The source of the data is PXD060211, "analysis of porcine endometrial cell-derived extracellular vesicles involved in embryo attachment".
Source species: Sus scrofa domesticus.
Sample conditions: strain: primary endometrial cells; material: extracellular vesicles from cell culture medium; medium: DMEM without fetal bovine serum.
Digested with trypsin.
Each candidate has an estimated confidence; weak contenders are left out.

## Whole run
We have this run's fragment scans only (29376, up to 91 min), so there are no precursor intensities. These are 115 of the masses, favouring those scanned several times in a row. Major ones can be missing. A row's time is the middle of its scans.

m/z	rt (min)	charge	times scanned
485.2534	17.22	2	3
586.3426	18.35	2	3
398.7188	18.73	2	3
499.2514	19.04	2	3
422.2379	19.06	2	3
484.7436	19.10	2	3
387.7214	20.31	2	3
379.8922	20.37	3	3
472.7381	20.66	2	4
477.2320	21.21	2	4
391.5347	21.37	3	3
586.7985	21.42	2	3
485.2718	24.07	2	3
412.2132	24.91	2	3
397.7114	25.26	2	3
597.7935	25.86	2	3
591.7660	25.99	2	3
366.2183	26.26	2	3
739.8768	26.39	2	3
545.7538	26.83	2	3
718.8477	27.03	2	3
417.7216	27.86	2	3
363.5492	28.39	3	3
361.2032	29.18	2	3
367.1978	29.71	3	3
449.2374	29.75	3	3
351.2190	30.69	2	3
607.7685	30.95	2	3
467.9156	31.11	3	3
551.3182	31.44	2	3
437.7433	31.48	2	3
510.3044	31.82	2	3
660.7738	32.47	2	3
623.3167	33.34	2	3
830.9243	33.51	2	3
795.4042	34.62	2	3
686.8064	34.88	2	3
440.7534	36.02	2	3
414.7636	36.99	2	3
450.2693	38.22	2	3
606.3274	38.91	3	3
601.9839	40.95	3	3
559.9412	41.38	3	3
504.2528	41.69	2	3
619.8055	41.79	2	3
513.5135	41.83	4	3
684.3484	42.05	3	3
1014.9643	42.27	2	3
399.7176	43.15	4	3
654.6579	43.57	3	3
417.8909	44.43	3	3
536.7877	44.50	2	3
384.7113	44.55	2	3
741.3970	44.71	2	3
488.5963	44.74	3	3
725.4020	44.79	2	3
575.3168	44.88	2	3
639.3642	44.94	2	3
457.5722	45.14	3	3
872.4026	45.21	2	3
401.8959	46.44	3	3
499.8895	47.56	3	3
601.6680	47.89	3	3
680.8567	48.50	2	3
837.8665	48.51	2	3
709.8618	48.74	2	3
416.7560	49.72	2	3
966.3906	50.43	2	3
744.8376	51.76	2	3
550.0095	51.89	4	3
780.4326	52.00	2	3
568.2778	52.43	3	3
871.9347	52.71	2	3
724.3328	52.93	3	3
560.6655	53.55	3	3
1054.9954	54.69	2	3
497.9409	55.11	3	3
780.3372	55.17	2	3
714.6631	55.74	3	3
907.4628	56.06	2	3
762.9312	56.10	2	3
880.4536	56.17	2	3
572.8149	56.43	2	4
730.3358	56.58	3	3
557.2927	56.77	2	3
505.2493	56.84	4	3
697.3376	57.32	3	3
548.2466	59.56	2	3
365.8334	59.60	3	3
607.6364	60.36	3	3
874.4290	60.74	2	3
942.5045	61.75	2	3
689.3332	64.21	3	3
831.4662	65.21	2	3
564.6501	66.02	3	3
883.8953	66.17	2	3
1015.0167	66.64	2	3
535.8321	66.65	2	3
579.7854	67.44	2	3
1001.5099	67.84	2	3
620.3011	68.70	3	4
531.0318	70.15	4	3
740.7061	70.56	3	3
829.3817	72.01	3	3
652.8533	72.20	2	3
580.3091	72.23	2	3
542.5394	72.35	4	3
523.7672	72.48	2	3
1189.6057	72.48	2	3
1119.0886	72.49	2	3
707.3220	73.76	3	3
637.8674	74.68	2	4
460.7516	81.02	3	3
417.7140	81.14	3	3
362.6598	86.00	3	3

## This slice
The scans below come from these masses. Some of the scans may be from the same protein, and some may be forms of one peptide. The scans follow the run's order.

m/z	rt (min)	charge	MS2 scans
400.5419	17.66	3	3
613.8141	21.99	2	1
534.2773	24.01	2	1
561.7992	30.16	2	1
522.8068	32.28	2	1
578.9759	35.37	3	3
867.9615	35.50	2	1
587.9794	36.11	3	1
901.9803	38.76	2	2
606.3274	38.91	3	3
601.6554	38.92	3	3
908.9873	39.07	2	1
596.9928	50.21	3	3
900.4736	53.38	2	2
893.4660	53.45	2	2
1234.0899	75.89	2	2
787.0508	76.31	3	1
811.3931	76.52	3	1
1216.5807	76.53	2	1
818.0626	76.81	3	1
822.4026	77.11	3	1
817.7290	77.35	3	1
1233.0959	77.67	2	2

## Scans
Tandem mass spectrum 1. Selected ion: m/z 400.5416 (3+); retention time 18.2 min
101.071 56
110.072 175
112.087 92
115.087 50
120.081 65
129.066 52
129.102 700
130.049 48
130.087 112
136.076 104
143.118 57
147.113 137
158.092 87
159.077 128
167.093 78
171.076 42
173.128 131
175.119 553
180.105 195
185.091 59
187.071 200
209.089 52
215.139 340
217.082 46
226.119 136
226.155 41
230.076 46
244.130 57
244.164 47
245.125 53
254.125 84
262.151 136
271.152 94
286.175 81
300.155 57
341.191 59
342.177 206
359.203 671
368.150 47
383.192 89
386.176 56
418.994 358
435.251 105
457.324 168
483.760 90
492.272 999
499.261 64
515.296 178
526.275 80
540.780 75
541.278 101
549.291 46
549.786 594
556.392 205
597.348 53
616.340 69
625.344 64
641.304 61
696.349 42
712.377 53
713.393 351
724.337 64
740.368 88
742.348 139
Best candidate: TN[+0.9840]NRPTGVPSR (99%)
Protein: a variant or close relative of Ig-like domain-containing protein (A0A8D0YX64)
Peak labels: y9²⁺ = 492.272 | y3 = 359.203 | y10²⁺ = 549.786 | y1 = 175.119 | y7 = 713.393 | y3-NH3 = 342.177 | y3²⁺ = 180.105 | y5 = 515.296 | b7 = 742.348 | y2 = 262.151 | int TG = 159.077 | y8²⁺ = 435.251 | y10-NH3²⁺ = 541.278 | int NR = 271.152 | immonium R-NH3 = 112.087 | y9-NH3²⁺ = 483.760 | y1-NH3 = 158.092 | y10-H2O²⁺ = 540.780 | y6 = 616.340 | b7-H2O = 724.337 | int PS = 185.091 | y3-H2O = 341.191 | int N[+0.9840]NR = 386.176 | y2-NH3 = 245.125 | b2 = 217.082 | int N[+0.9840]N = 230.076

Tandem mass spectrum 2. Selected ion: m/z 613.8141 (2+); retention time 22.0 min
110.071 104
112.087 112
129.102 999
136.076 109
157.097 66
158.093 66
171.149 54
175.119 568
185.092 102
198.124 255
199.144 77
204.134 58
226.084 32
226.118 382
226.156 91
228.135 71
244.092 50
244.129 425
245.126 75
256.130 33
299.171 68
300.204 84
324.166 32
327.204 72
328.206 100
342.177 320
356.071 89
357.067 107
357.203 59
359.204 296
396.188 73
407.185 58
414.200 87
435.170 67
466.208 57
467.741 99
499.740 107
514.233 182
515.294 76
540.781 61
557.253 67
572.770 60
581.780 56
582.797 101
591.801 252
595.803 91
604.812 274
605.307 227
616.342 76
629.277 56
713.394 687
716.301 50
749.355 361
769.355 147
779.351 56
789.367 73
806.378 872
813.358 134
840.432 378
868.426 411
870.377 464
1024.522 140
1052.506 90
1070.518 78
Relative to scan 1, the neutral mass is about 27.01 Da heavier. Shared peaks include that scan's y1, y3, y5, y6 and y7. Moved by the same mass: scan 1's b2 to 244.092, b7 to 769.355.
Best candidate: [+27.9949]-TNNRPTGVPSR (75%) / T[+27.9949]NNRPTGVPSR (10%)
The site of the modification is ambiguous.
Protein: a variant or close relative of Ig-like domain-containing protein (A0A8D0YX64)
Peak labels (best match): y7 = 713.394 | y1 = 175.119 | b8 = 868.426 | a8 = 840.432 | y3-NH3 = 342.177 | y3 = 359.204 | prec-H2O²⁺ = 604.812 | prec-NH3²⁺ = 605.307 | b4 = 514.233 | b7 = 769.355 | a10 = 1024.522 | immonium R-NH3 = 112.087 | b10 = 1052.506 | y6 = 616.342 | y5 = 515.294 | y2-NH3 = 245.126 | y1-NH3 = 158.093 | y10-NH3²⁺ = 540.781 | y7²⁺ = 357.203 | b2 = 244.092 | int PTG = 256.130 | b2-H2O = 226.084

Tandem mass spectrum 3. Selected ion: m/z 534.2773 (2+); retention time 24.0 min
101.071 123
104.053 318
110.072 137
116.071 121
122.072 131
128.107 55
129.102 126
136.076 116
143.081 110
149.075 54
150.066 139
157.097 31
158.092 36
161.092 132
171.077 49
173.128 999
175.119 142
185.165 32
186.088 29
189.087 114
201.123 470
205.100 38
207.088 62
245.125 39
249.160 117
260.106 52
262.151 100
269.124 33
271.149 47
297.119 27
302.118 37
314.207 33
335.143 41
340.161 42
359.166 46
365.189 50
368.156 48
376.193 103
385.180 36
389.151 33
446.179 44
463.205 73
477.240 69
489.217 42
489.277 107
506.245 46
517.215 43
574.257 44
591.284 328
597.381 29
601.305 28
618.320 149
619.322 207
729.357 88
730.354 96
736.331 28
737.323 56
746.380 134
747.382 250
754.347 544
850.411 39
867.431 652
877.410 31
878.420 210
Best candidate: TVIYNTNSR (99%)
Protein: a variant or close relative of Ig-like domain-containing protein (A0A8D0YX64)
Peak labels: a2 = 173.128 | y7 = 867.431 | y6 = 754.347 | b2 = 201.123 | y5 = 591.284 | y1 = 175.119 | immonium Y = 136.076 | y3 = 376.193 | y2 = 262.151 | y4 = 477.240 | y6-NH3 = 737.323 | y3-NH3 = 359.166 | y5-NH3 = 574.257 | y7-NH3 = 850.411 | y2-NH3 = 245.125 | y1-NH3 = 158.092 | b3 = 314.207 | y6-H2O = 736.331

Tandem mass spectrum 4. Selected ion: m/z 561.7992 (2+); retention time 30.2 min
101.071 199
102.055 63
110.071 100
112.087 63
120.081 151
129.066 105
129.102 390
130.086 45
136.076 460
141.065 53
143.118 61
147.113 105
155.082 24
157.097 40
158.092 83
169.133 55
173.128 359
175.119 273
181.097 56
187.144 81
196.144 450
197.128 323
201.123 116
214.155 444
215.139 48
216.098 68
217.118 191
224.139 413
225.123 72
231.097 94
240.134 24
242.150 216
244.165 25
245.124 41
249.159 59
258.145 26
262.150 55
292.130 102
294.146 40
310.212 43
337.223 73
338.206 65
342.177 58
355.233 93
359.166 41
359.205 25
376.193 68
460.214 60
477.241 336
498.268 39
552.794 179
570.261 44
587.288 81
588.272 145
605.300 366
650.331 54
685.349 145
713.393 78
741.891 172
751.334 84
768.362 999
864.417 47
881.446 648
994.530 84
Best candidate: QLIYQTNSR (99%)
Protein: a variant or close relative of Ig-like domain-containing protein (A0A8D0YX64)
Peak labels: y6 = 768.362 | y7 = 881.446 | immonium Y = 136.076 | a2 = 214.155 | b2-H2O = 224.139 | y5 = 605.300 | y4 = 477.241 | y1 = 175.119 | b2 = 242.150 | a1 = 101.071 | prec-H2O²⁺ = 552.794 | y5-NH3 = 588.272 | int YQ = 292.130 | b3 = 355.233 | y6-NH3 = 751.334 | y8 = 994.530 | y1-NH3 = 158.092 | y5-H2O = 587.288 | b3-H2O = 337.223 | b2-NH3 = 225.123 | y3 = 376.193 | int TN = 216.098 | b3-NH3 = 338.206 | immonium R-NH3 = 112.087 | y4-NH3 = 460.214 | y2 = 262.150 | y7-NH3 = 864.417 | y3-NH3 = 359.166 | y2-NH3 = 245.124 | y5-H2O²⁺ = 294.146

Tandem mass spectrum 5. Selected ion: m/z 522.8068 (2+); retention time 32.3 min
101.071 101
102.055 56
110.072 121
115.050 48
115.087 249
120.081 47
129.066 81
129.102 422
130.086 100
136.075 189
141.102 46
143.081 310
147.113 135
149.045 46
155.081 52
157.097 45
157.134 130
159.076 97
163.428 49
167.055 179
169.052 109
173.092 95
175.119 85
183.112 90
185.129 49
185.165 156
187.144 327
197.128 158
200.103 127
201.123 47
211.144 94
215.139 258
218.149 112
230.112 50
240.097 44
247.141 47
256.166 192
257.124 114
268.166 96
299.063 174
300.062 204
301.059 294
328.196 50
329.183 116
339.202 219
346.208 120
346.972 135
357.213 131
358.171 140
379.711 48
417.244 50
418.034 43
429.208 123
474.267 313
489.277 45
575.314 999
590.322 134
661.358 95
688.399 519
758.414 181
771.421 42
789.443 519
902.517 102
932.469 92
Best candidate: AALTITGAQAK (99%)
Protein: a variant or close relative of Ig-like domain-containing protein (A0A8D0YX64)
Peak labels: y6 = 575.314 | y7 = 688.399 | y8 = 789.443 | y1-H2O = 129.102 | int LT-CO = 187.144 | y5 = 474.267 | b2 = 143.081 | int LT = 215.139 | a2 = 115.087 | b4-H2O = 339.202 | b3 = 256.166 | int LT-H2O = 197.128 | int TGAQ = 358.171 | y1 = 147.113 | b4 = 357.213 | int AL-CO = 157.134 | int AQ = 200.103 | y3 = 346.208 | y3-NH3 = 329.183 | int GAQ = 257.124 | y2 = 218.149 | immonium Q = 101.071 | y1-NH3 = 130.086 | int TG = 159.076 | int GA = 129.066 | y3-H2O = 328.196 | y4 = 417.244 | int TGA = 230.112 | int AL = 185.129 | y2-NH3 = 201.123

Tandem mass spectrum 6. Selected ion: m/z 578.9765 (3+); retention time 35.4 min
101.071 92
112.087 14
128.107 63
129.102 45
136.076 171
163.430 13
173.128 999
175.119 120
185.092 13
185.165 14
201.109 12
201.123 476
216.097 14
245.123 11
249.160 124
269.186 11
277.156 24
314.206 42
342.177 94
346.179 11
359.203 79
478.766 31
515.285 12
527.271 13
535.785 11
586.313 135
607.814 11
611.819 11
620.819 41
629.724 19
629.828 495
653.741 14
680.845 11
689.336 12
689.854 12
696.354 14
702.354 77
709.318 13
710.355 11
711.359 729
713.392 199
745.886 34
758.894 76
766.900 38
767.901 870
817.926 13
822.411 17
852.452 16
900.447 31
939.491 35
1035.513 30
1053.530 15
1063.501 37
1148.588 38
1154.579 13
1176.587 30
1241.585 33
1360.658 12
Best candidate: TVIYSTNSRPTGVPSR (99%)
Protein: a variant or close relative of Ig-like domain-containing protein (A0A8D0YX64)
Peak labels: a2 = 173.128 | y14²⁺ = 767.901 | y13²⁺ = 711.359 | y12²⁺ = 629.828 | b2 = 201.123 | y7 = 713.392 | immonium Y = 136.076 | y11²⁺ = 586.313 | int IY-CO = 249.160 | y1 = 175.119 | y3-NH3 = 342.177 | y3 = 359.203 | y13-H2O²⁺ = 702.354 | y14-H2O²⁺ = 758.894 | b3 = 314.206 | y12-H2O²⁺ = 620.819 | y9-NH3 = 939.491 | y9²⁺ = 478.766 | int IY = 277.156 | int TN = 216.097 | immonium R-NH3 = 112.087 | y10-NH3²⁺ = 527.271 | y11-NH3 = 1154.579 | int PS = 185.092 | y10²⁺ = 535.785 | y2-NH3 = 245.123

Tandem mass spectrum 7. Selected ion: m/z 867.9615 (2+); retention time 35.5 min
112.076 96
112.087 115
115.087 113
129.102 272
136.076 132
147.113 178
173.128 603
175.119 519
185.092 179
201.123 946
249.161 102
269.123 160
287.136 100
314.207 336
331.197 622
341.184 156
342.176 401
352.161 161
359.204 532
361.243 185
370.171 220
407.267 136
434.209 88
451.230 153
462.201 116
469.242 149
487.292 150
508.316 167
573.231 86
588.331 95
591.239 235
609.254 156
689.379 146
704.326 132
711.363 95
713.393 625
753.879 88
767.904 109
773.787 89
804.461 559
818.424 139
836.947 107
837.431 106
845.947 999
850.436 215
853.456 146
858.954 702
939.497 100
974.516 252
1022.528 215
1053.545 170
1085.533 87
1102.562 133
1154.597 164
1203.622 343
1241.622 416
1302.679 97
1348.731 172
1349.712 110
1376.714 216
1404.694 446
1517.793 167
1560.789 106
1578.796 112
The same neutral mass as scan 6, in a different charge state and at about the same time. The peaks in common include that scan's b2, b3, y1, y3, y7, y13²⁺ and y14²⁺.
Best candidate: TVIYSTNSRPTGVPSR (90%)
Protein: a variant or close relative of Ig-like domain-containing protein (A0A8D0YX64)
Peak labels: b2 = 201.123 | prec-H2O²⁺ = 858.954 | y7 = 713.393 | a2 = 173.128 | y3 = 359.204 | y1 = 175.119 | y13-NH3 = 1404.694 | y12-NH3 = 1241.622 | y3-NH3 = 342.176 | b3 = 314.207 | b13 = 1376.714 | b9 = 1022.528 | int PS = 185.092 | y10-NH3 = 1053.545 | y11-NH3 = 1154.597 | int GVPS = 341.184 | b10-NH3 = 1102.562 | immonium Y = 136.076 | immonium R-NH3 = 112.087 | y14²⁺ = 767.904 | b15 = 1560.789 | y9-NH3 = 939.497 | y13²⁺ = 711.363

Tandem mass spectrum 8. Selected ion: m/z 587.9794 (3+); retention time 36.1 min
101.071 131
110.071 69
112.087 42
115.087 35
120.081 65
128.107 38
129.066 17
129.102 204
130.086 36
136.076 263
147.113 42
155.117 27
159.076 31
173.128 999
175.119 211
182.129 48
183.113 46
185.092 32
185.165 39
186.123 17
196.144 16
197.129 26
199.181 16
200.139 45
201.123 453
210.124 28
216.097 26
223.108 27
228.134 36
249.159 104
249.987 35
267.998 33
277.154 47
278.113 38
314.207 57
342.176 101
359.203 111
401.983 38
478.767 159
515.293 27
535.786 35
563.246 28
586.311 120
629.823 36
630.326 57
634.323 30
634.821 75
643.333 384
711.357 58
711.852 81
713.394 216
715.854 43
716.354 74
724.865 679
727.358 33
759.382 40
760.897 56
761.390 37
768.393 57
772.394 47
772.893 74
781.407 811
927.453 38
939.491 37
Against scan 3, the neutral mass is about 694.38 Da heavier. Recurring here: scan 3's b2, b3 and y1.
Best candidate: TVIYNTNSRPTGVPSR (99%)
Protein: a variant or close relative of Ig-like domain-containing protein (A0A8D0YX64)
Peak labels: a2 = 173.128 | y14²⁺ = 781.407 | y13²⁺ = 724.865 | b2 = 201.123 | y12²⁺ = 643.333 | immonium Y = 136.076 | y7 = 713.394 | y1 = 175.119 | y9²⁺ = 478.767 | y11²⁺ = 586.311 | y3 = 359.203 | int IY-CO = 249.159 | y3-NH3 = 342.176 | y12-NH3²⁺ = 634.821 | y14-NH3²⁺ = 772.893 | y13-NH3²⁺ = 716.354 | b3 = 314.207 | y14-H2O²⁺ = 772.394 | int IY = 277.154 | b2-H2O = 183.113 | y13-H2O²⁺ = 715.854 | immonium R-NH3 = 112.087 | int YN = 278.113 | y9-NH3 = 939.491 | y10²⁺ = 535.786 | int PS = 185.092 | int TG = 159.076 | y12-H2O²⁺ = 634.323 | y5 = 515.293 | int VP = 197.129 | int NT = 216.097

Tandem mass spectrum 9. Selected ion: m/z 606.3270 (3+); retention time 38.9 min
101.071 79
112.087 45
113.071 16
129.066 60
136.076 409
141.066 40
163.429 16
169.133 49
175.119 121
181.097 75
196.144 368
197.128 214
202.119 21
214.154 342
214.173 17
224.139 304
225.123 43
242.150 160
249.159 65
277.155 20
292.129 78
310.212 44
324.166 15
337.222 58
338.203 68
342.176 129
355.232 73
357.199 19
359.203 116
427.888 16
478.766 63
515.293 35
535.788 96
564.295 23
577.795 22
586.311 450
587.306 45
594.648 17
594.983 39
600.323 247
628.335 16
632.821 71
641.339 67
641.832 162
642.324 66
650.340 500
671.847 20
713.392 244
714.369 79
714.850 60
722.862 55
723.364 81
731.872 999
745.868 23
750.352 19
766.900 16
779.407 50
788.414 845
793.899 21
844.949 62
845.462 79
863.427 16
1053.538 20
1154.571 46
Relative to scan 4, the neutral mass is about 694.38 Da heavier. Recurring here: that scan's b2, b3 and y1.
Best candidate: QLIYQTNSRPTGVPSR (99%)
Protein: a variant or close relative of Ig-like domain-containing protein (A0A8D0YX64)
Peak labels: y13²⁺ = 731.872 | y14²⁺ = 788.414 | y12²⁺ = 650.340 | y11²⁺ = 586.311 | immonium Y = 136.076 | a2 = 214.154 | b2-H2O = 224.139 | prec-H2O³⁺ = 600.323 | y7 = 713.392 | int VP = 197.128 | y12-NH3²⁺ = 641.832 | b2 = 242.150 | y3-NH3 = 342.176 | y1 = 175.119 | y3 = 359.203 | y10²⁺ = 535.788 | y13-NH3²⁺ = 723.364 | a1 = 101.071 | int YQ = 292.129 | b3 = 355.232 | b3-NH3 = 338.203 | y12-H2O²⁺ = 641.339 | int IY-CO = 249.159 | y9²⁺ = 478.766 | y15²⁺ = 844.949 | b3-H2O = 337.222 | y13-H2O²⁺ = 722.862 | y14-H2O²⁺ = 779.407 | int VP-CO = 169.133 | immonium R-NH3 = 112.087 | b2-NH3 = 225.123 | y5 = 515.293 | y11-NH3²⁺ = 577.795 | int IY = 277.155 | y10-NH3 = 1053.538 | y7²⁺ = 357.199

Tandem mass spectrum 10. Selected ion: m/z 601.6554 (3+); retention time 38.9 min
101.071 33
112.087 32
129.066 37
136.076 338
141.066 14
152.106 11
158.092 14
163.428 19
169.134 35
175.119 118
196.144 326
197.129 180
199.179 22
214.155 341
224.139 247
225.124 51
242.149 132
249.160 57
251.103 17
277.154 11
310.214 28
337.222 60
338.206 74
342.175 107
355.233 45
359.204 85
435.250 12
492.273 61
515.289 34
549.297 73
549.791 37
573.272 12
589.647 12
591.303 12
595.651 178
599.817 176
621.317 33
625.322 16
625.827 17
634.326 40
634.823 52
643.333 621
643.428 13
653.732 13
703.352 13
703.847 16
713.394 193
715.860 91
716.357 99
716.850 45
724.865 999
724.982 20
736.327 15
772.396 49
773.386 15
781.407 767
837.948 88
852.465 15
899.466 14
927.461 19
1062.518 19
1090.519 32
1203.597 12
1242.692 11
Relative to scan 1, this peptide measures about 603.34 Da heavier. Recurring here: scan 1's y1, y3, y5, y7, y8²⁺ and y9²⁺.
Best candidate: QLIYSTNNRPTGVPSR (99%)
Protein: a variant or close relative of Ig-like domain-containing protein (A0A8D0YX64)
Peak labels: y13²⁺ = 724.865 | y14²⁺ = 781.407 | y12²⁺ = 643.333 | a2 = 214.155 | immonium Y = 136.076 | b2-H2O = 224.139 | y7 = 713.394 | int VP = 197.129 | prec-H2O³⁺ = 595.651 | y11²⁺ = 599.817 | b2 = 242.149 | y1 = 175.119 | y3-NH3 = 342.175 | y13-NH3²⁺ = 716.357 | y13-H2O²⁺ = 715.860 | y15²⁺ = 837.948 | y3 = 359.204 | b3-NH3 = 338.206 | y10²⁺ = 549.297 | y9²⁺ = 492.273 | b3-H2O = 337.222 | int IY-CO = 249.160 | y12-NH3²⁺ = 634.823 | b2-NH3 = 225.124 | y14-H2O²⁺ = 772.396 | b3 = 355.233 | y12-H2O²⁺ = 634.326 | int VP-CO = 169.134 | y5 = 515.289 | a1 = 101.071 | immonium R-NH3 = 112.087 | int YS = 251.103 | y8-NH3 = 852.465 | y1-NH3 = 158.092 | y8²⁺ = 435.250 | y11-NH3²⁺ = 591.303 | int IY = 277.154

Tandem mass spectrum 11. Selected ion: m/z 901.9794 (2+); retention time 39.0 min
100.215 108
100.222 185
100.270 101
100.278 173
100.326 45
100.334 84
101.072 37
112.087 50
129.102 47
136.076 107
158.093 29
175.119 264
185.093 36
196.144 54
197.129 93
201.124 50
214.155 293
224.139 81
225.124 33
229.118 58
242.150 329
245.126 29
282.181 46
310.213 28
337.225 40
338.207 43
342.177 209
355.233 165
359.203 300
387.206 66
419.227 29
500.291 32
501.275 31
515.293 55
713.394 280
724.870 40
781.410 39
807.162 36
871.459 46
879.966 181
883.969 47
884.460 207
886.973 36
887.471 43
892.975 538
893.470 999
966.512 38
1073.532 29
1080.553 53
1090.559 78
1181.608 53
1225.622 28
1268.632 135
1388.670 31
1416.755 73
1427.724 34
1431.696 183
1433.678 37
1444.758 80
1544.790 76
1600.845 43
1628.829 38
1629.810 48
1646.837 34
Same neutral mass as scan 10, in a different charge state and at about the same time. Recurring here: scan 10's b2, b3, y1, y3, y5, y7, y13²⁺ and y14²⁺.
Best candidate: QLIYSTNNRPTGVPSR (90%)
Protein: a variant or close relative of Ig-like domain-containing protein (A0A8D0YX64)
Peak labels: prec-NH3²⁺ = 893.470 | prec-H2O²⁺ = 892.975 | b2 = 242.150 | y3 = 359.203 | a2 = 214.155 | y7 = 713.394 | y1 = 175.119 | y3-NH3 = 342.177 | y13-NH3 = 1431.696 | b3 = 355.233 | y12-NH3 = 1268.632 | immonium Y = 136.076 | int VP = 197.129 | b2-H2O = 224.139 | b13 = 1444.758 | b9 = 1090.559 | y14-NH3 = 1544.790 | a13 = 1416.755 | y5 = 515.293 | y10-NH3 = 1080.553 | y11-NH3 = 1181.608 | immonium R-NH3 = 112.087 | a15 = 1600.845 | b3-NH3 = 338.207 | y13²⁺ = 724.870 | b3-H2O = 337.225 | y14²⁺ = 781.410 | y9-NH3 = 966.512 | b15 = 1628.829 | a1 = 101.072 | int PS = 185.093 | b13-NH3 = 1427.724 | b2-NH3 = 225.124 | b4-H2O = 500.291 | b4-NH3 = 501.275 | b9-NH3 = 1073.532 | y1-NH3 = 158.093 | y2-NH3 = 245.126

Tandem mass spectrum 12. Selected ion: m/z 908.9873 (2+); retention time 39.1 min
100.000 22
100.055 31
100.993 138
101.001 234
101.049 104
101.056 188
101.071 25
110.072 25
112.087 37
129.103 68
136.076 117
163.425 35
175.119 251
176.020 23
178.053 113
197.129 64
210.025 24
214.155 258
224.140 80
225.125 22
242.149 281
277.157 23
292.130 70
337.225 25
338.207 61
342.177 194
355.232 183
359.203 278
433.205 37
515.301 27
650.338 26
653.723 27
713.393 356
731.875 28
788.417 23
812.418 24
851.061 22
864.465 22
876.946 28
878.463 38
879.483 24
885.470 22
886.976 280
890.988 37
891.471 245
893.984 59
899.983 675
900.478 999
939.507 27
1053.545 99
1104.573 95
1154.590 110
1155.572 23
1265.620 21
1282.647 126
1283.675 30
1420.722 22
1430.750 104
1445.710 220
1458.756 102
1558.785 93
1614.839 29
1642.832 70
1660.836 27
Same neutral mass as scan 9, at another charge and at about the same time. The peaks in common include that scan's b3, y1, y3, y5, y7, y12²⁺, y13²⁺ and y14²⁺.
Best candidate: QLIYQTNSRPTGVPSR (90%)
Protein: a variant or close relative of Ig-like domain-containing protein (A0A8D0YX64)
Peak labels: prec-NH3²⁺ = 900.478 | prec-H2O²⁺ = 899.983 | y7 = 713.393 | b2 = 242.149 | y3 = 359.203 | a2 = 214.155 | y1 = 175.119 | y13-NH3 = 1445.710 | y3-NH3 = 342.177 | b3 = 355.232 | y12-NH3 = 1282.647 | immonium Y = 136.076 | y11-NH3 = 1154.590 | b13 = 1458.756 | y10-NH3 = 1053.545 | b9 = 1104.573 | y14-NH3 = 1558.785 | b2-H2O = 224.140 | int YQ = 292.130 | b15 = 1642.832 | int VP = 197.129 | b3-NH3 = 338.207 | immonium R-NH3 = 112.087 | y13²⁺ = 731.875 | y5 = 515.301 | y9-NH3 = 939.507 | y12²⁺ = 650.338 | b3-H2O = 337.225 | a1 = 101.071 | y14²⁺ = 788.417 | b2-NH3 = 225.125

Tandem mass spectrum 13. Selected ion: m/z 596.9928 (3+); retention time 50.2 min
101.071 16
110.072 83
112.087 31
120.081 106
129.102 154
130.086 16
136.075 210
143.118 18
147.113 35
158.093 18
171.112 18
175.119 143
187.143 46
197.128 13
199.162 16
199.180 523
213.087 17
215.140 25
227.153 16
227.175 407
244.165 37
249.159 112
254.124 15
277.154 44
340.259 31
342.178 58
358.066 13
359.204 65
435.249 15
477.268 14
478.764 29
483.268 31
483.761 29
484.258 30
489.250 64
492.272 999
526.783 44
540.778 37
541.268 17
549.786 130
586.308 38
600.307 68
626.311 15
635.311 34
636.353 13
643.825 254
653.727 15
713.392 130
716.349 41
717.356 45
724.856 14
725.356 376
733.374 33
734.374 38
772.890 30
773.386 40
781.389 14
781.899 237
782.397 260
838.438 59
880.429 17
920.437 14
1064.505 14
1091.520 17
Best candidate: LLIYSTNS[+27.9949]RPTGVPSR (60%) / LLIYST[+27.9949]NSRPTGVPSR (10%) / LLIYS[+27.9949]TNSRPTGVPSR (5%)
The site of the modification is ambiguous.
Protein: a variant or close relative of Ig-like domain-containing protein (A0A8D0YX64), if the peptide is right
Peak labels (best match): a2 = 199.180 | b2 = 227.175 | y13²⁺ = 725.356 | y14²⁺ iso1 = 782.397 | y12²⁺ = 643.825 | y14²⁺ = 781.899 | immonium Y = 136.075 | y1 = 175.119 | y10²⁺ = 549.786 | y7 = 713.392 | int IY-CO = 249.159 | y11²⁺ = 600.307 | y3 = 359.204 | y15²⁺ = 838.438 | y3-NH3 = 342.178 | int IY = 277.154 | y13-H2O²⁺ = 716.349 | y14-NH3²⁺ = 773.386 | y10-H2O²⁺ = 540.778 | y12-NH3²⁺ = 635.311 | immonium R-NH3 = 112.087 | b3 = 340.259 | y9-H2O²⁺ iso1 = 484.258 | y14-H2O²⁺ = 772.890 | y9-H2O²⁺ = 483.761 | y1-NH3 = 158.093 | y10-NH3²⁺ = 541.268 | y8²⁺ = 435.249 | int LIYS = 477.268 | int VP = 197.128

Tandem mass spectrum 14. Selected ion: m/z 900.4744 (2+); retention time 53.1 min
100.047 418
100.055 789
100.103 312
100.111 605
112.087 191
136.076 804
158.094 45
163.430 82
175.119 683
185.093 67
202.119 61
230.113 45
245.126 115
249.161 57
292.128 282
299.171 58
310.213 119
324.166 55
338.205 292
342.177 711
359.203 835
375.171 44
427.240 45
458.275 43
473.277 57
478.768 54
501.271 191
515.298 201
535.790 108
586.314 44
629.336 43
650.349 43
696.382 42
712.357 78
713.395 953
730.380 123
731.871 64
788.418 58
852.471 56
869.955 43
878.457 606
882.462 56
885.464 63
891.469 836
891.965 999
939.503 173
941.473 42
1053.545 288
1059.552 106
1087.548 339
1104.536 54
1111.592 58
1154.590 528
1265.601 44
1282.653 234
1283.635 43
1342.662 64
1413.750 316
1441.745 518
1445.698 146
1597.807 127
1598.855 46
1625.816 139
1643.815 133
Against scan 9, this peptide measures about 17.02 Da lighter. Recurring here: scan 9's y5, y7, y9²⁺, y10²⁺, y11²⁺, y12²⁺, y13²⁺ and y14²⁺. Moved by the same mass: that scan's b3 to 338.205.
Best candidate: [-17.0265]-QLIYQTNSRPTGVPSR (99%)
Protein: a variant or close relative of Ig-like domain-containing protein (A0A8D0YX64)
Peak labels: prec-NH3²⁺ = 891.965 | y7 = 713.395 | prec-H2O²⁺ = 891.469 | y3 = 359.203 | immonium Y = 136.076 | y3-NH3 = 342.177 | y1 = 175.119 | y11-NH3 = 1154.590 | b13 = 1441.745 | b9 = 1087.548 | a13 = 1413.750 | b3 = 338.205 | y10-NH3 = 1053.545 | int YQ = 292.128 | y12-NH3 = 1282.653 | y5 = 515.298 | immonium R-NH3 = 112.087 | b4 = 501.271 | y9-NH3 = 939.503 | y13-NH3 = 1445.698 | b15 = 1625.816 | b6 = 730.380 | a3 = 310.213 | y2-NH3 = 245.126 | y10²⁺ = 535.790 | a9 = 1059.552 | b6-H2O = 712.357 | int PS = 185.093 | y13²⁺ = 731.871 | b12 = 1342.662 | int QT-CO = 202.119 | y14²⁺ = 788.418 | a4 = 473.277 | y8-NH3 = 852.471 | y9²⁺ = 478.768 | y1-NH3 = 158.094 | int QT = 230.113 | y11²⁺ = 586.314 | y4 = 458.275 | b5 = 629.336 | y12²⁺ = 650.349

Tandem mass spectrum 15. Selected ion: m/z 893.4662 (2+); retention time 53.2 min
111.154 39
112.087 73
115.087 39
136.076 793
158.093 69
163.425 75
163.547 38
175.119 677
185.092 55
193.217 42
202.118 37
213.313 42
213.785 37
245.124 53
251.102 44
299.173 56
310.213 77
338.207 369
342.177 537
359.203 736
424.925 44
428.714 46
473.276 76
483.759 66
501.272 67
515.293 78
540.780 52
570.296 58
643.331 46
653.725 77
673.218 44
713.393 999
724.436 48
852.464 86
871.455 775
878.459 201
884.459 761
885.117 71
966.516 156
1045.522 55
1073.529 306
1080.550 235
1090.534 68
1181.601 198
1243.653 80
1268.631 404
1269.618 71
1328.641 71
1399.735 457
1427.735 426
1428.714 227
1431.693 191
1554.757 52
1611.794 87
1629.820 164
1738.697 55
Against scan 11, the neutral mass is about 17.03 Da lighter. The peaks in common include that scan's y1, y3, y5 and y7. Moved by the same mass: scan 11's b3 to 338.207, b9 to 1073.529, b13 to 1427.735, b15 to 1611.794.
Best candidate: [-17.0265]-QLIYSTNNRPTGVPSR (90%)
Protein: a variant or close relative of Ig-like domain-containing protein (A0A8D0YX64)
Peak labels: y7 = 713.393 | immonium Y = 136.076 | prec-H2O²⁺ = 884.459 | y3 = 359.203 | y1 = 175.119 | y3-NH3 = 342.177 | a13 = 1399.735 | b13 = 1427.735 | y12-NH3 = 1268.631 | b3 = 338.207 | b9 = 1073.529 | y10-NH3 = 1080.550 | y11-NH3 = 1181.601 | y13-NH3 = 1431.693 | y9-NH3 = 966.516 | b15 = 1611.794 | y8-NH3 = 852.464 | y5 = 515.293 | a3 = 310.213 | a4 = 473.276 | immonium R-NH3 = 112.087 | b12 = 1328.641 | y1-NH3 = 158.093 | b4 = 501.272 | y9-NH3²⁺ = 483.759 | b5-H2O = 570.296 | int PS = 185.092 | y2-NH3 = 245.124 | y10-NH3²⁺ = 540.780 | y12²⁺ = 643.331 | int YS = 251.102

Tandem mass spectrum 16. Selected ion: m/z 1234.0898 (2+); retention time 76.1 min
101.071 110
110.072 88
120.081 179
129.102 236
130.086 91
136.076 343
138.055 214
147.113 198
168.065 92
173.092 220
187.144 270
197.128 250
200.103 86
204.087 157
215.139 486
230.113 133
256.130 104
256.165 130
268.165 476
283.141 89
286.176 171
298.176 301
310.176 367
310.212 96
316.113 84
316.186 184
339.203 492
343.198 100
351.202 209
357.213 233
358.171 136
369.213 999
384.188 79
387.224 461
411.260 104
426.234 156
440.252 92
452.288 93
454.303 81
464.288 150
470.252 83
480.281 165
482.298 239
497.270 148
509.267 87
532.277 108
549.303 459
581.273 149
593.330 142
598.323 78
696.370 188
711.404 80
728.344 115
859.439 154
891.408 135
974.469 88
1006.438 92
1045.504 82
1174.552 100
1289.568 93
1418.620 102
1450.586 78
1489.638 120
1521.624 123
Best candidate: ATLTITGAQAEDEADYFC[+71.0371]ALYK via the M+2 peak (60%)
Protein: a variant or close relative of Ig-like domain-containing protein (A0A8D0YX64), if the peptide is right
Peak labels: b4-H2O = 369.213 | b3-H2O = 268.165 | b4 = 387.224 | y2 = 310.176 | immonium Y = 136.076 | int TLT-H2O = 298.176 | b5-H2O = 482.298 | y1-H2O = 129.102 | b2 = 173.092 | y1 = 147.113 | int TLT = 316.186 | immonium F = 120.081 | b3 = 286.176 | int TGAQ = 358.171 | int TGA = 230.113 | immonium Q = 101.071 | int ITGA = 343.198 | y1-NH3 = 130.086 | int AED = 316.113 | b8-H2O = 711.404

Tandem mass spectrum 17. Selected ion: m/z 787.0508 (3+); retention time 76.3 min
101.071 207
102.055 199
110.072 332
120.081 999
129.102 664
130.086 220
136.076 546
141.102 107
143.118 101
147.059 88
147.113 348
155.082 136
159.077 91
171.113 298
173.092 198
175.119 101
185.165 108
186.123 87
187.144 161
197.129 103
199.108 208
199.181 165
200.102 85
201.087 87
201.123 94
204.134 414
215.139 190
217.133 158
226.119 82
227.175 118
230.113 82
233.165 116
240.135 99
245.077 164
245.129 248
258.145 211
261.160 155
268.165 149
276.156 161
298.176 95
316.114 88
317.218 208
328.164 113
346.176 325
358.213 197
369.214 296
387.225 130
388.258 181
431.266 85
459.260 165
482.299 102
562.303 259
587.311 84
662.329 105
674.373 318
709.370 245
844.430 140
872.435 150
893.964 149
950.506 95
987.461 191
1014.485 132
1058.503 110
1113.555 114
Best candidate: ATLTITGAQAEDEADYFC[+71.0371]ALGK (90%)
Protein: a variant or close relative of Ig-like domain-containing protein (A0A8D0YX64)
Peak labels: immonium F = 120.081 | y1-H2O = 129.102 | immonium Y = 136.076 | y2 = 204.134 | y1 = 147.113 | int LG = 171.113 | b4-H2O = 369.214 | y5 = 562.303 | y6 = 709.370 | y1-NH3 = 130.086 | y3 = 317.218 | immonium Q = 101.071 | immonium E = 102.055 | b2 = 173.092 | y8 = 987.461 | int TL = 215.139 | y4 = 388.258 | int ED = 245.077 | int TL-CO = 187.144 | y7 = 872.435 | b3-H2O = 268.165 | b2-H2O = 155.082 | b4 = 387.225 | int GAQA = 328.164 | y9 = 1058.503 | int TL-H2O = 197.129 | b5-H2O = 482.299 | int LG-CO = 143.118 | int TG = 159.077 | int AED = 316.114 | y2-H2O = 186.123 | int AE = 201.087 | int AQ = 200.102 | int TGA = 230.113

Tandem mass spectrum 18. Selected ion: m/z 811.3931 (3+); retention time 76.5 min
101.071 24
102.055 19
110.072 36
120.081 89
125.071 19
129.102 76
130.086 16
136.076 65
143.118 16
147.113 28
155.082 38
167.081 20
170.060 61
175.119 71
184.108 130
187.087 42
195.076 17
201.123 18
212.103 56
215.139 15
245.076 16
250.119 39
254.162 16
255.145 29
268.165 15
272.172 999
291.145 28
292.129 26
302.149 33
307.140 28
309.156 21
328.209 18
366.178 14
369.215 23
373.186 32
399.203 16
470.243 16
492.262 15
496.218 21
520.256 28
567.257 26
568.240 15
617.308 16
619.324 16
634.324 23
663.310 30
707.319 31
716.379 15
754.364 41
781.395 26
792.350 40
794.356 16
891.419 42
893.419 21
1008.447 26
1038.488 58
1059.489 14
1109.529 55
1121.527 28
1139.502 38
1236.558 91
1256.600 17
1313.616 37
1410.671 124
Best candidate: ATLTITGAQAEDEADYFC[+71.0371]ALEK via the M+1 peak (60%)
Protein: a variant or close relative of Ig-like domain-containing protein (A0A8D0YX64), if the peptide is right
Peak labels: immonium F = 120.081 | y1-H2O = 129.102 | immonium Y = 136.076 | b2-H2O = 155.082 | y20-NH3²⁺ = 1121.527 | y1 = 147.113 | y6 = 781.395 | immonium Q = 101.071 | y5 = 634.324 | b4-H2O = 369.215 | y5-NH3²⁺ = 309.156 | immonium E = 102.055 | y1-NH3 = 130.086 | y5-NH3 = 617.308 | b3-H2O = 268.165 | y8 = 1059.489

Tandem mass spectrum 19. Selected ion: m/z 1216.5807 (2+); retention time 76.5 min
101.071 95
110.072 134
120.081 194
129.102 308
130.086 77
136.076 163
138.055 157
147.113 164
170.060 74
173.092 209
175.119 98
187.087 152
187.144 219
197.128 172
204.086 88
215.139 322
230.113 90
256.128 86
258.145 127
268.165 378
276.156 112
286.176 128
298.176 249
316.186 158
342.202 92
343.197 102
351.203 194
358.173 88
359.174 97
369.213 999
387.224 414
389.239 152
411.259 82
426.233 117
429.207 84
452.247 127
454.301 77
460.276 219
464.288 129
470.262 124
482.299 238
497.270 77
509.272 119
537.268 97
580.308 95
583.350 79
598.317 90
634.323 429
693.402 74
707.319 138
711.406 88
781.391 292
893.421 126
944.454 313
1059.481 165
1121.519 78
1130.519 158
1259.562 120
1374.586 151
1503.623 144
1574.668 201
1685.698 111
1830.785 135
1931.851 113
Best candidate: ATLTITGAQAEDEADYFC[+71.0371]ALEK via the M+1 peak (90%)
Protein: a variant or close relative of Ig-like domain-containing protein (A0A8D0YX64)
Peak labels: b4-H2O = 369.213 | y5 = 634.323 | b4 = 387.224 | b3-H2O = 268.165 | int TL = 215.139 | y7 = 944.454 | y1-H2O = 129.102 | y6 = 781.391 | int TLT-H2O = 298.176 | b5-H2O = 482.299 | int TL-CO = 187.144 | y4 = 460.276 | b2 = 173.092 | y13 = 1574.668 | immonium F = 120.081 | int TL-H2O = 197.128 | y8 = 1059.481 | y1 = 147.113 | immonium Y = 136.076 | int TLT = 316.186 | y9 = 1130.519 | y3 = 389.239 | y11 = 1374.586 | y12 = 1503.623 | y16 = 1830.785 | b3 = 286.176 | y2-H2O = 258.145 | y10 = 1259.562 | y2 = 276.156 | y14-NH3 = 1685.698 | int ITGA = 343.197 | int C[+71.0371]AL = 359.174 | immonium Q = 101.071 | int TGA = 230.113 | b8-H2O = 711.406 | int TGAQ = 358.173 | b6-H2O = 583.350 | y20-NH3²⁺ = 1121.519 | y1-NH3 = 130.086

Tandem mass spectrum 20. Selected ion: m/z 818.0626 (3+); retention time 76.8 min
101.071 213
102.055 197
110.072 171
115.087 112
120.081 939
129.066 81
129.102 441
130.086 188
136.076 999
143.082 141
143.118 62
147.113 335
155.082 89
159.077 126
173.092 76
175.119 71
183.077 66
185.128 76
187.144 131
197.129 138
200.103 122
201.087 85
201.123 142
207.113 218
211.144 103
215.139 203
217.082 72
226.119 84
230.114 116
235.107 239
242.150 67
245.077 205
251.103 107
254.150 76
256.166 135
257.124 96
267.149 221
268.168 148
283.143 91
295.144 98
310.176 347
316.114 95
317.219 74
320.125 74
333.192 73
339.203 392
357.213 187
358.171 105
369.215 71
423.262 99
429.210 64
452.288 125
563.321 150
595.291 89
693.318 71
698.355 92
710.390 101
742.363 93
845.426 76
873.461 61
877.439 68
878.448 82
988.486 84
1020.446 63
Best candidate: AALTITGAQANDEADYFC[+71.0371]TLYK via the M+2 peak (85%)
Protein: a variant or close relative of Ig-like domain-containing protein (A0A8D0YX64)
Peak labels: immonium Y = 136.076 | immonium F = 120.081 | y1-H2O = 129.102 | b4-H2O = 339.203 | y2 = 310.176 | y1 = 147.113 | immonium Q = 101.071 | int DE = 245.077 | int LT = 215.139 | immonium E = 102.055 | y1-NH3 = 130.086 | b4 = 357.213 | b2 = 143.082 | int LT-H2O = 197.129 | b3 = 256.166 | int LT-CO = 187.144 | int TG = 159.077 | b5-H2O = 452.288 | int AQ = 200.103 | int TGA = 230.114 | a2 = 115.087 | int TGAQ = 358.171 | y3 = 423.262 | int GAQ = 257.124 | int DEA = 316.114 | y5 = 698.355 | int EA = 201.087 | int GA = 129.066 | int EA-CO = 173.092 | int AL = 185.128 | y6 = 845.426 | int DE-CO = 217.082 | int EA-H2O = 183.077

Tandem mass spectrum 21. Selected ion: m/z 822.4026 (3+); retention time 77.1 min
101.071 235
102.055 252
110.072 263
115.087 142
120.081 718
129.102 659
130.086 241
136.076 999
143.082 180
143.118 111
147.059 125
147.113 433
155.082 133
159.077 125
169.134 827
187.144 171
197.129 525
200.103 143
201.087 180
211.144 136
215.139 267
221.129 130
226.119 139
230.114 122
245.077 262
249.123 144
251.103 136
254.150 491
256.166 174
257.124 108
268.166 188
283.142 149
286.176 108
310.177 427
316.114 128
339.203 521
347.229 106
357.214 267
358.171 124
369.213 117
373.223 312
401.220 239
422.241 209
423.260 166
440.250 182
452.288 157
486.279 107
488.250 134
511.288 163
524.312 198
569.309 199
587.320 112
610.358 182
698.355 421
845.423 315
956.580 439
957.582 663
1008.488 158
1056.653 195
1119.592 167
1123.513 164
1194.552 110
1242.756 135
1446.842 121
Relative to scan 5, the neutral mass is about 1420.59 Da heavier. Recurring here: scan 5's b2, b3, b4 and y1.
Best candidate: AALTITGAQ[+0.9840]AKDEADYFC[+71.0371]TLYK (60%) / AALTITGAQAKDEADYFC[+71.0371]TLYK via the M+1 peak (30%)
Deamidation and a 13C precursor both add about 1 Da.
Protein: a variant or close relative of Ig-like domain-containing protein (A0A8D0YX64)
Peak labels (best match): immonium Y = 136.076 | immonium F = 120.081 | y1-H2O = 129.102 | b4-H2O = 339.203 | y1 = 147.113 | y2 = 310.177 | y5 = 698.355 | y6 = 845.423 | b4 = 357.214 | immonium E = 102.055 | y1-NH3 = 130.086 | y4 = 524.312 | int ALT-H2O = 268.166 | b7-H2O = 610.358 | b2 = 143.082 | b3 = 256.166 | y3 = 423.260 | y8 = 1123.513 | y7 = 1008.488 | b5-H2O = 452.288 | a2 = 115.087 | int DEA = 316.114 | int TGA = 230.114 | y9 = 1194.552 | int ALT = 286.176

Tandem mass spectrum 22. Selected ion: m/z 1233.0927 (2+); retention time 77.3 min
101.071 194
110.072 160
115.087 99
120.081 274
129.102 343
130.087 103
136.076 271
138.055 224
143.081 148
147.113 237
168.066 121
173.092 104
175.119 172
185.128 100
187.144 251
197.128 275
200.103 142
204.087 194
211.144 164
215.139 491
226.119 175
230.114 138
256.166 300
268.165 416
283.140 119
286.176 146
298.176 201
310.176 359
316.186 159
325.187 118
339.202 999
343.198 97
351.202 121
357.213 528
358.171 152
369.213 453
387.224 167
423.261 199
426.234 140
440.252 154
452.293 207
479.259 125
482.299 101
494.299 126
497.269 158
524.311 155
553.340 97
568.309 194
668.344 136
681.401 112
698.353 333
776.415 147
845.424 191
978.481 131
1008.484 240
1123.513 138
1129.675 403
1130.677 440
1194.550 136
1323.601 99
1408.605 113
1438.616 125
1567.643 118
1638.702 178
Best candidate: ATLTITGAQAEDEADYFC[+71.0371]ALYK (90%)
Protein: a variant or close relative of Ig-like domain-containing protein (A0A8D0YX64)
Peak labels: b4-H2O = 369.213 | b3-H2O = 268.165 | y2 = 310.176 | y1-H2O = 129.102 | immonium F = 120.081 | immonium Y = 136.076 | y1 = 147.113 | int TLT-H2O = 298.176 | y3 = 423.261 | immonium Q = 101.071 | b4 = 387.224 | int TLT = 316.186 | int TGAQ = 358.171 | b3 = 286.176 | int TGA = 230.114 | y5 = 668.344 | y7 = 978.481 | y4 = 494.299 | y11 = 1408.605 | b2 = 173.092 | y1-NH3 = 130.087 | b5-H2O = 482.299 | int ITGA = 343.198

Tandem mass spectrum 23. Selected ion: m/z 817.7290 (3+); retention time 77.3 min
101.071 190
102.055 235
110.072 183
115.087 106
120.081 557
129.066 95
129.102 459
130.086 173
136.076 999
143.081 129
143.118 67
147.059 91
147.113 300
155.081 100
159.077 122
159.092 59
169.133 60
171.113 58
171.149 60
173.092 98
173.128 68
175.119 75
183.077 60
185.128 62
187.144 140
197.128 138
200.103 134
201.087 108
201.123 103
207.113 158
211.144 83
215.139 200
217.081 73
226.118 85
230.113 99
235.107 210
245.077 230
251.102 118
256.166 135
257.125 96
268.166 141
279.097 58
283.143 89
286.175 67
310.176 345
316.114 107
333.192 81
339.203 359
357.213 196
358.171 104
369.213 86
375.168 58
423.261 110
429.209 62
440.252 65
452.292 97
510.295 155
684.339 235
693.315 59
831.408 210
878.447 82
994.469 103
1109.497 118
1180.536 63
Best candidate: AALTITGAQANDEADYFC[+71.0371]TLYK via the M+1 peak (85%)
Protein: a variant or close relative of Ig-like domain-containing protein (A0A8D0YX64)
Peak labels: immonium Y = 136.076 | immonium F = 120.081 | y1-H2O = 129.102 | b4-H2O = 339.203 | y2 = 310.176 | y1 = 147.113 | immonium E = 102.055 | b4 = 357.213 | immonium Q = 101.071 | y1-NH3 = 130.086 | int ALT-H2O = 268.166 | b3 = 256.166 | b2 = 143.081 | y3 = 423.261 | int DEA = 316.114 | a2 = 115.087 | int TGAQ = 358.171 | int TGA = 230.113 | b5-H2O = 452.292 | int GAQ = 257.125 | int ALT = 286.175

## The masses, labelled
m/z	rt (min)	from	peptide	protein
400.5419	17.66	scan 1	TN[+0.9840]NRPTGVPSR	a variant or close relative of Ig-like domain-containing protein (A0A8D0YX64)
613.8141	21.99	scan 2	[+27.9949]-TNNRPTGVPSR (site uncertain)	a variant or close relative of Ig-like domain-containing protein (A0A8D0YX64)
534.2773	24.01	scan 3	TVIYNTNSR	a variant or close relative of Ig-like domain-containing protein (A0A8D0YX64)
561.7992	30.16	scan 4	QLIYQTNSR	a variant or close relative of Ig-like domain-containing protein (A0A8D0YX64)
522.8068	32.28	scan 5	AALTITGAQAK	a variant or close relative of Ig-like domain-containing protein (A0A8D0YX64)
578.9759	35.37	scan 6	TVIYSTNSRPTGVPSR	a variant or close relative of Ig-like domain-containing protein (A0A8D0YX64)
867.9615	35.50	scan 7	TVIYSTNSRPTGVPSR	a variant or close relative of Ig-like domain-containing protein (A0A8D0YX64)
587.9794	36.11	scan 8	TVIYNTNSRPTGVPSR	a variant or close relative of Ig-like domain-containing protein (A0A8D0YX64)
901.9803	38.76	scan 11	QLIYSTNNRPTGVPSR	a variant or close relative of Ig-like domain-containing protein (A0A8D0YX64)
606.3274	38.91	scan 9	QLIYQTNSRPTGVPSR	a variant or close relative of Ig-like domain-containing protein (A0A8D0YX64)
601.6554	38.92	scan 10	QLIYSTNNRPTGVPSR	a variant or close relative of Ig-like domain-containing protein (A0A8D0YX64)
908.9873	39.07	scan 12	QLIYQTNSRPTGVPSR	a variant or close relative of Ig-like domain-containing protein (A0A8D0YX64)
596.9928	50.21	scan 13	LLIYSTNS[+27.9949]RPTGVPSR (uncertain)	a variant or close relative of Ig-like domain-containing protein (A0A8D0YX64), if the peptide is right
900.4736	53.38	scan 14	[-17.0265]-QLIYQTNSRPTGVPSR	a variant or close relative of Ig-like domain-containing protein (A0A8D0YX64)
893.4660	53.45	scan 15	[-17.0265]-QLIYSTNNRPTGVPSR	a variant or close relative of Ig-like domain-containing protein (A0A8D0YX64)
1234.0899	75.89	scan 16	ATLTITGAQAEDEADYFC[+71.0371]ALYK via the M+2 peak (uncertain)	a variant or close relative of Ig-like domain-containing protein (A0A8D0YX64), if the peptide is right
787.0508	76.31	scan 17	ATLTITGAQAEDEADYFC[+71.0371]ALGK	a variant or close relative of Ig-like domain-containing protein (A0A8D0YX64)
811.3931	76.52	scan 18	ATLTITGAQAEDEADYFC[+71.0371]ALEK via the M+1 peak (uncertain)	a variant or close relative of Ig-like domain-containing protein (A0A8D0YX64), if the peptide is right
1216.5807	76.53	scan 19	ATLTITGAQAEDEADYFC[+71.0371]ALEK via the M+1 peak	a variant or close relative of Ig-like domain-containing protein (A0A8D0YX64)
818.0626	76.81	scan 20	AALTITGAQANDEADYFC[+71.0371]TLYK via the M+2 peak	a variant or close relative of Ig-like domain-containing protein (A0A8D0YX64)
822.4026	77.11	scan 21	AALTITGAQ[+0.9840]AKDEADYFC[+71.0371]TLYK (uncertain)	a variant or close relative of Ig-like domain-containing protein (A0A8D0YX64)
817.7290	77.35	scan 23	AALTITGAQANDEADYFC[+71.0371]TLYK via the M+1 peak	a variant or close relative of Ig-like domain-containing protein (A0A8D0YX64)
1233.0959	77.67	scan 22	ATLTITGAQAEDEADYFC[+71.0371]ALYK	a variant or close relative of Ig-like domain-containing protein (A0A8D0YX64)

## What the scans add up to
- Scans 1, 2, 3, 4, 5, 6, 7, 8, 9, 10, 11, 12, 14, 15, 17, 19, 20, 21, 22 and 23: 13 peptides of Ig-like domain-containing protein (A0A8D0YX64) or of its close relatives. Scans 13, 16 and 18 may belong here too.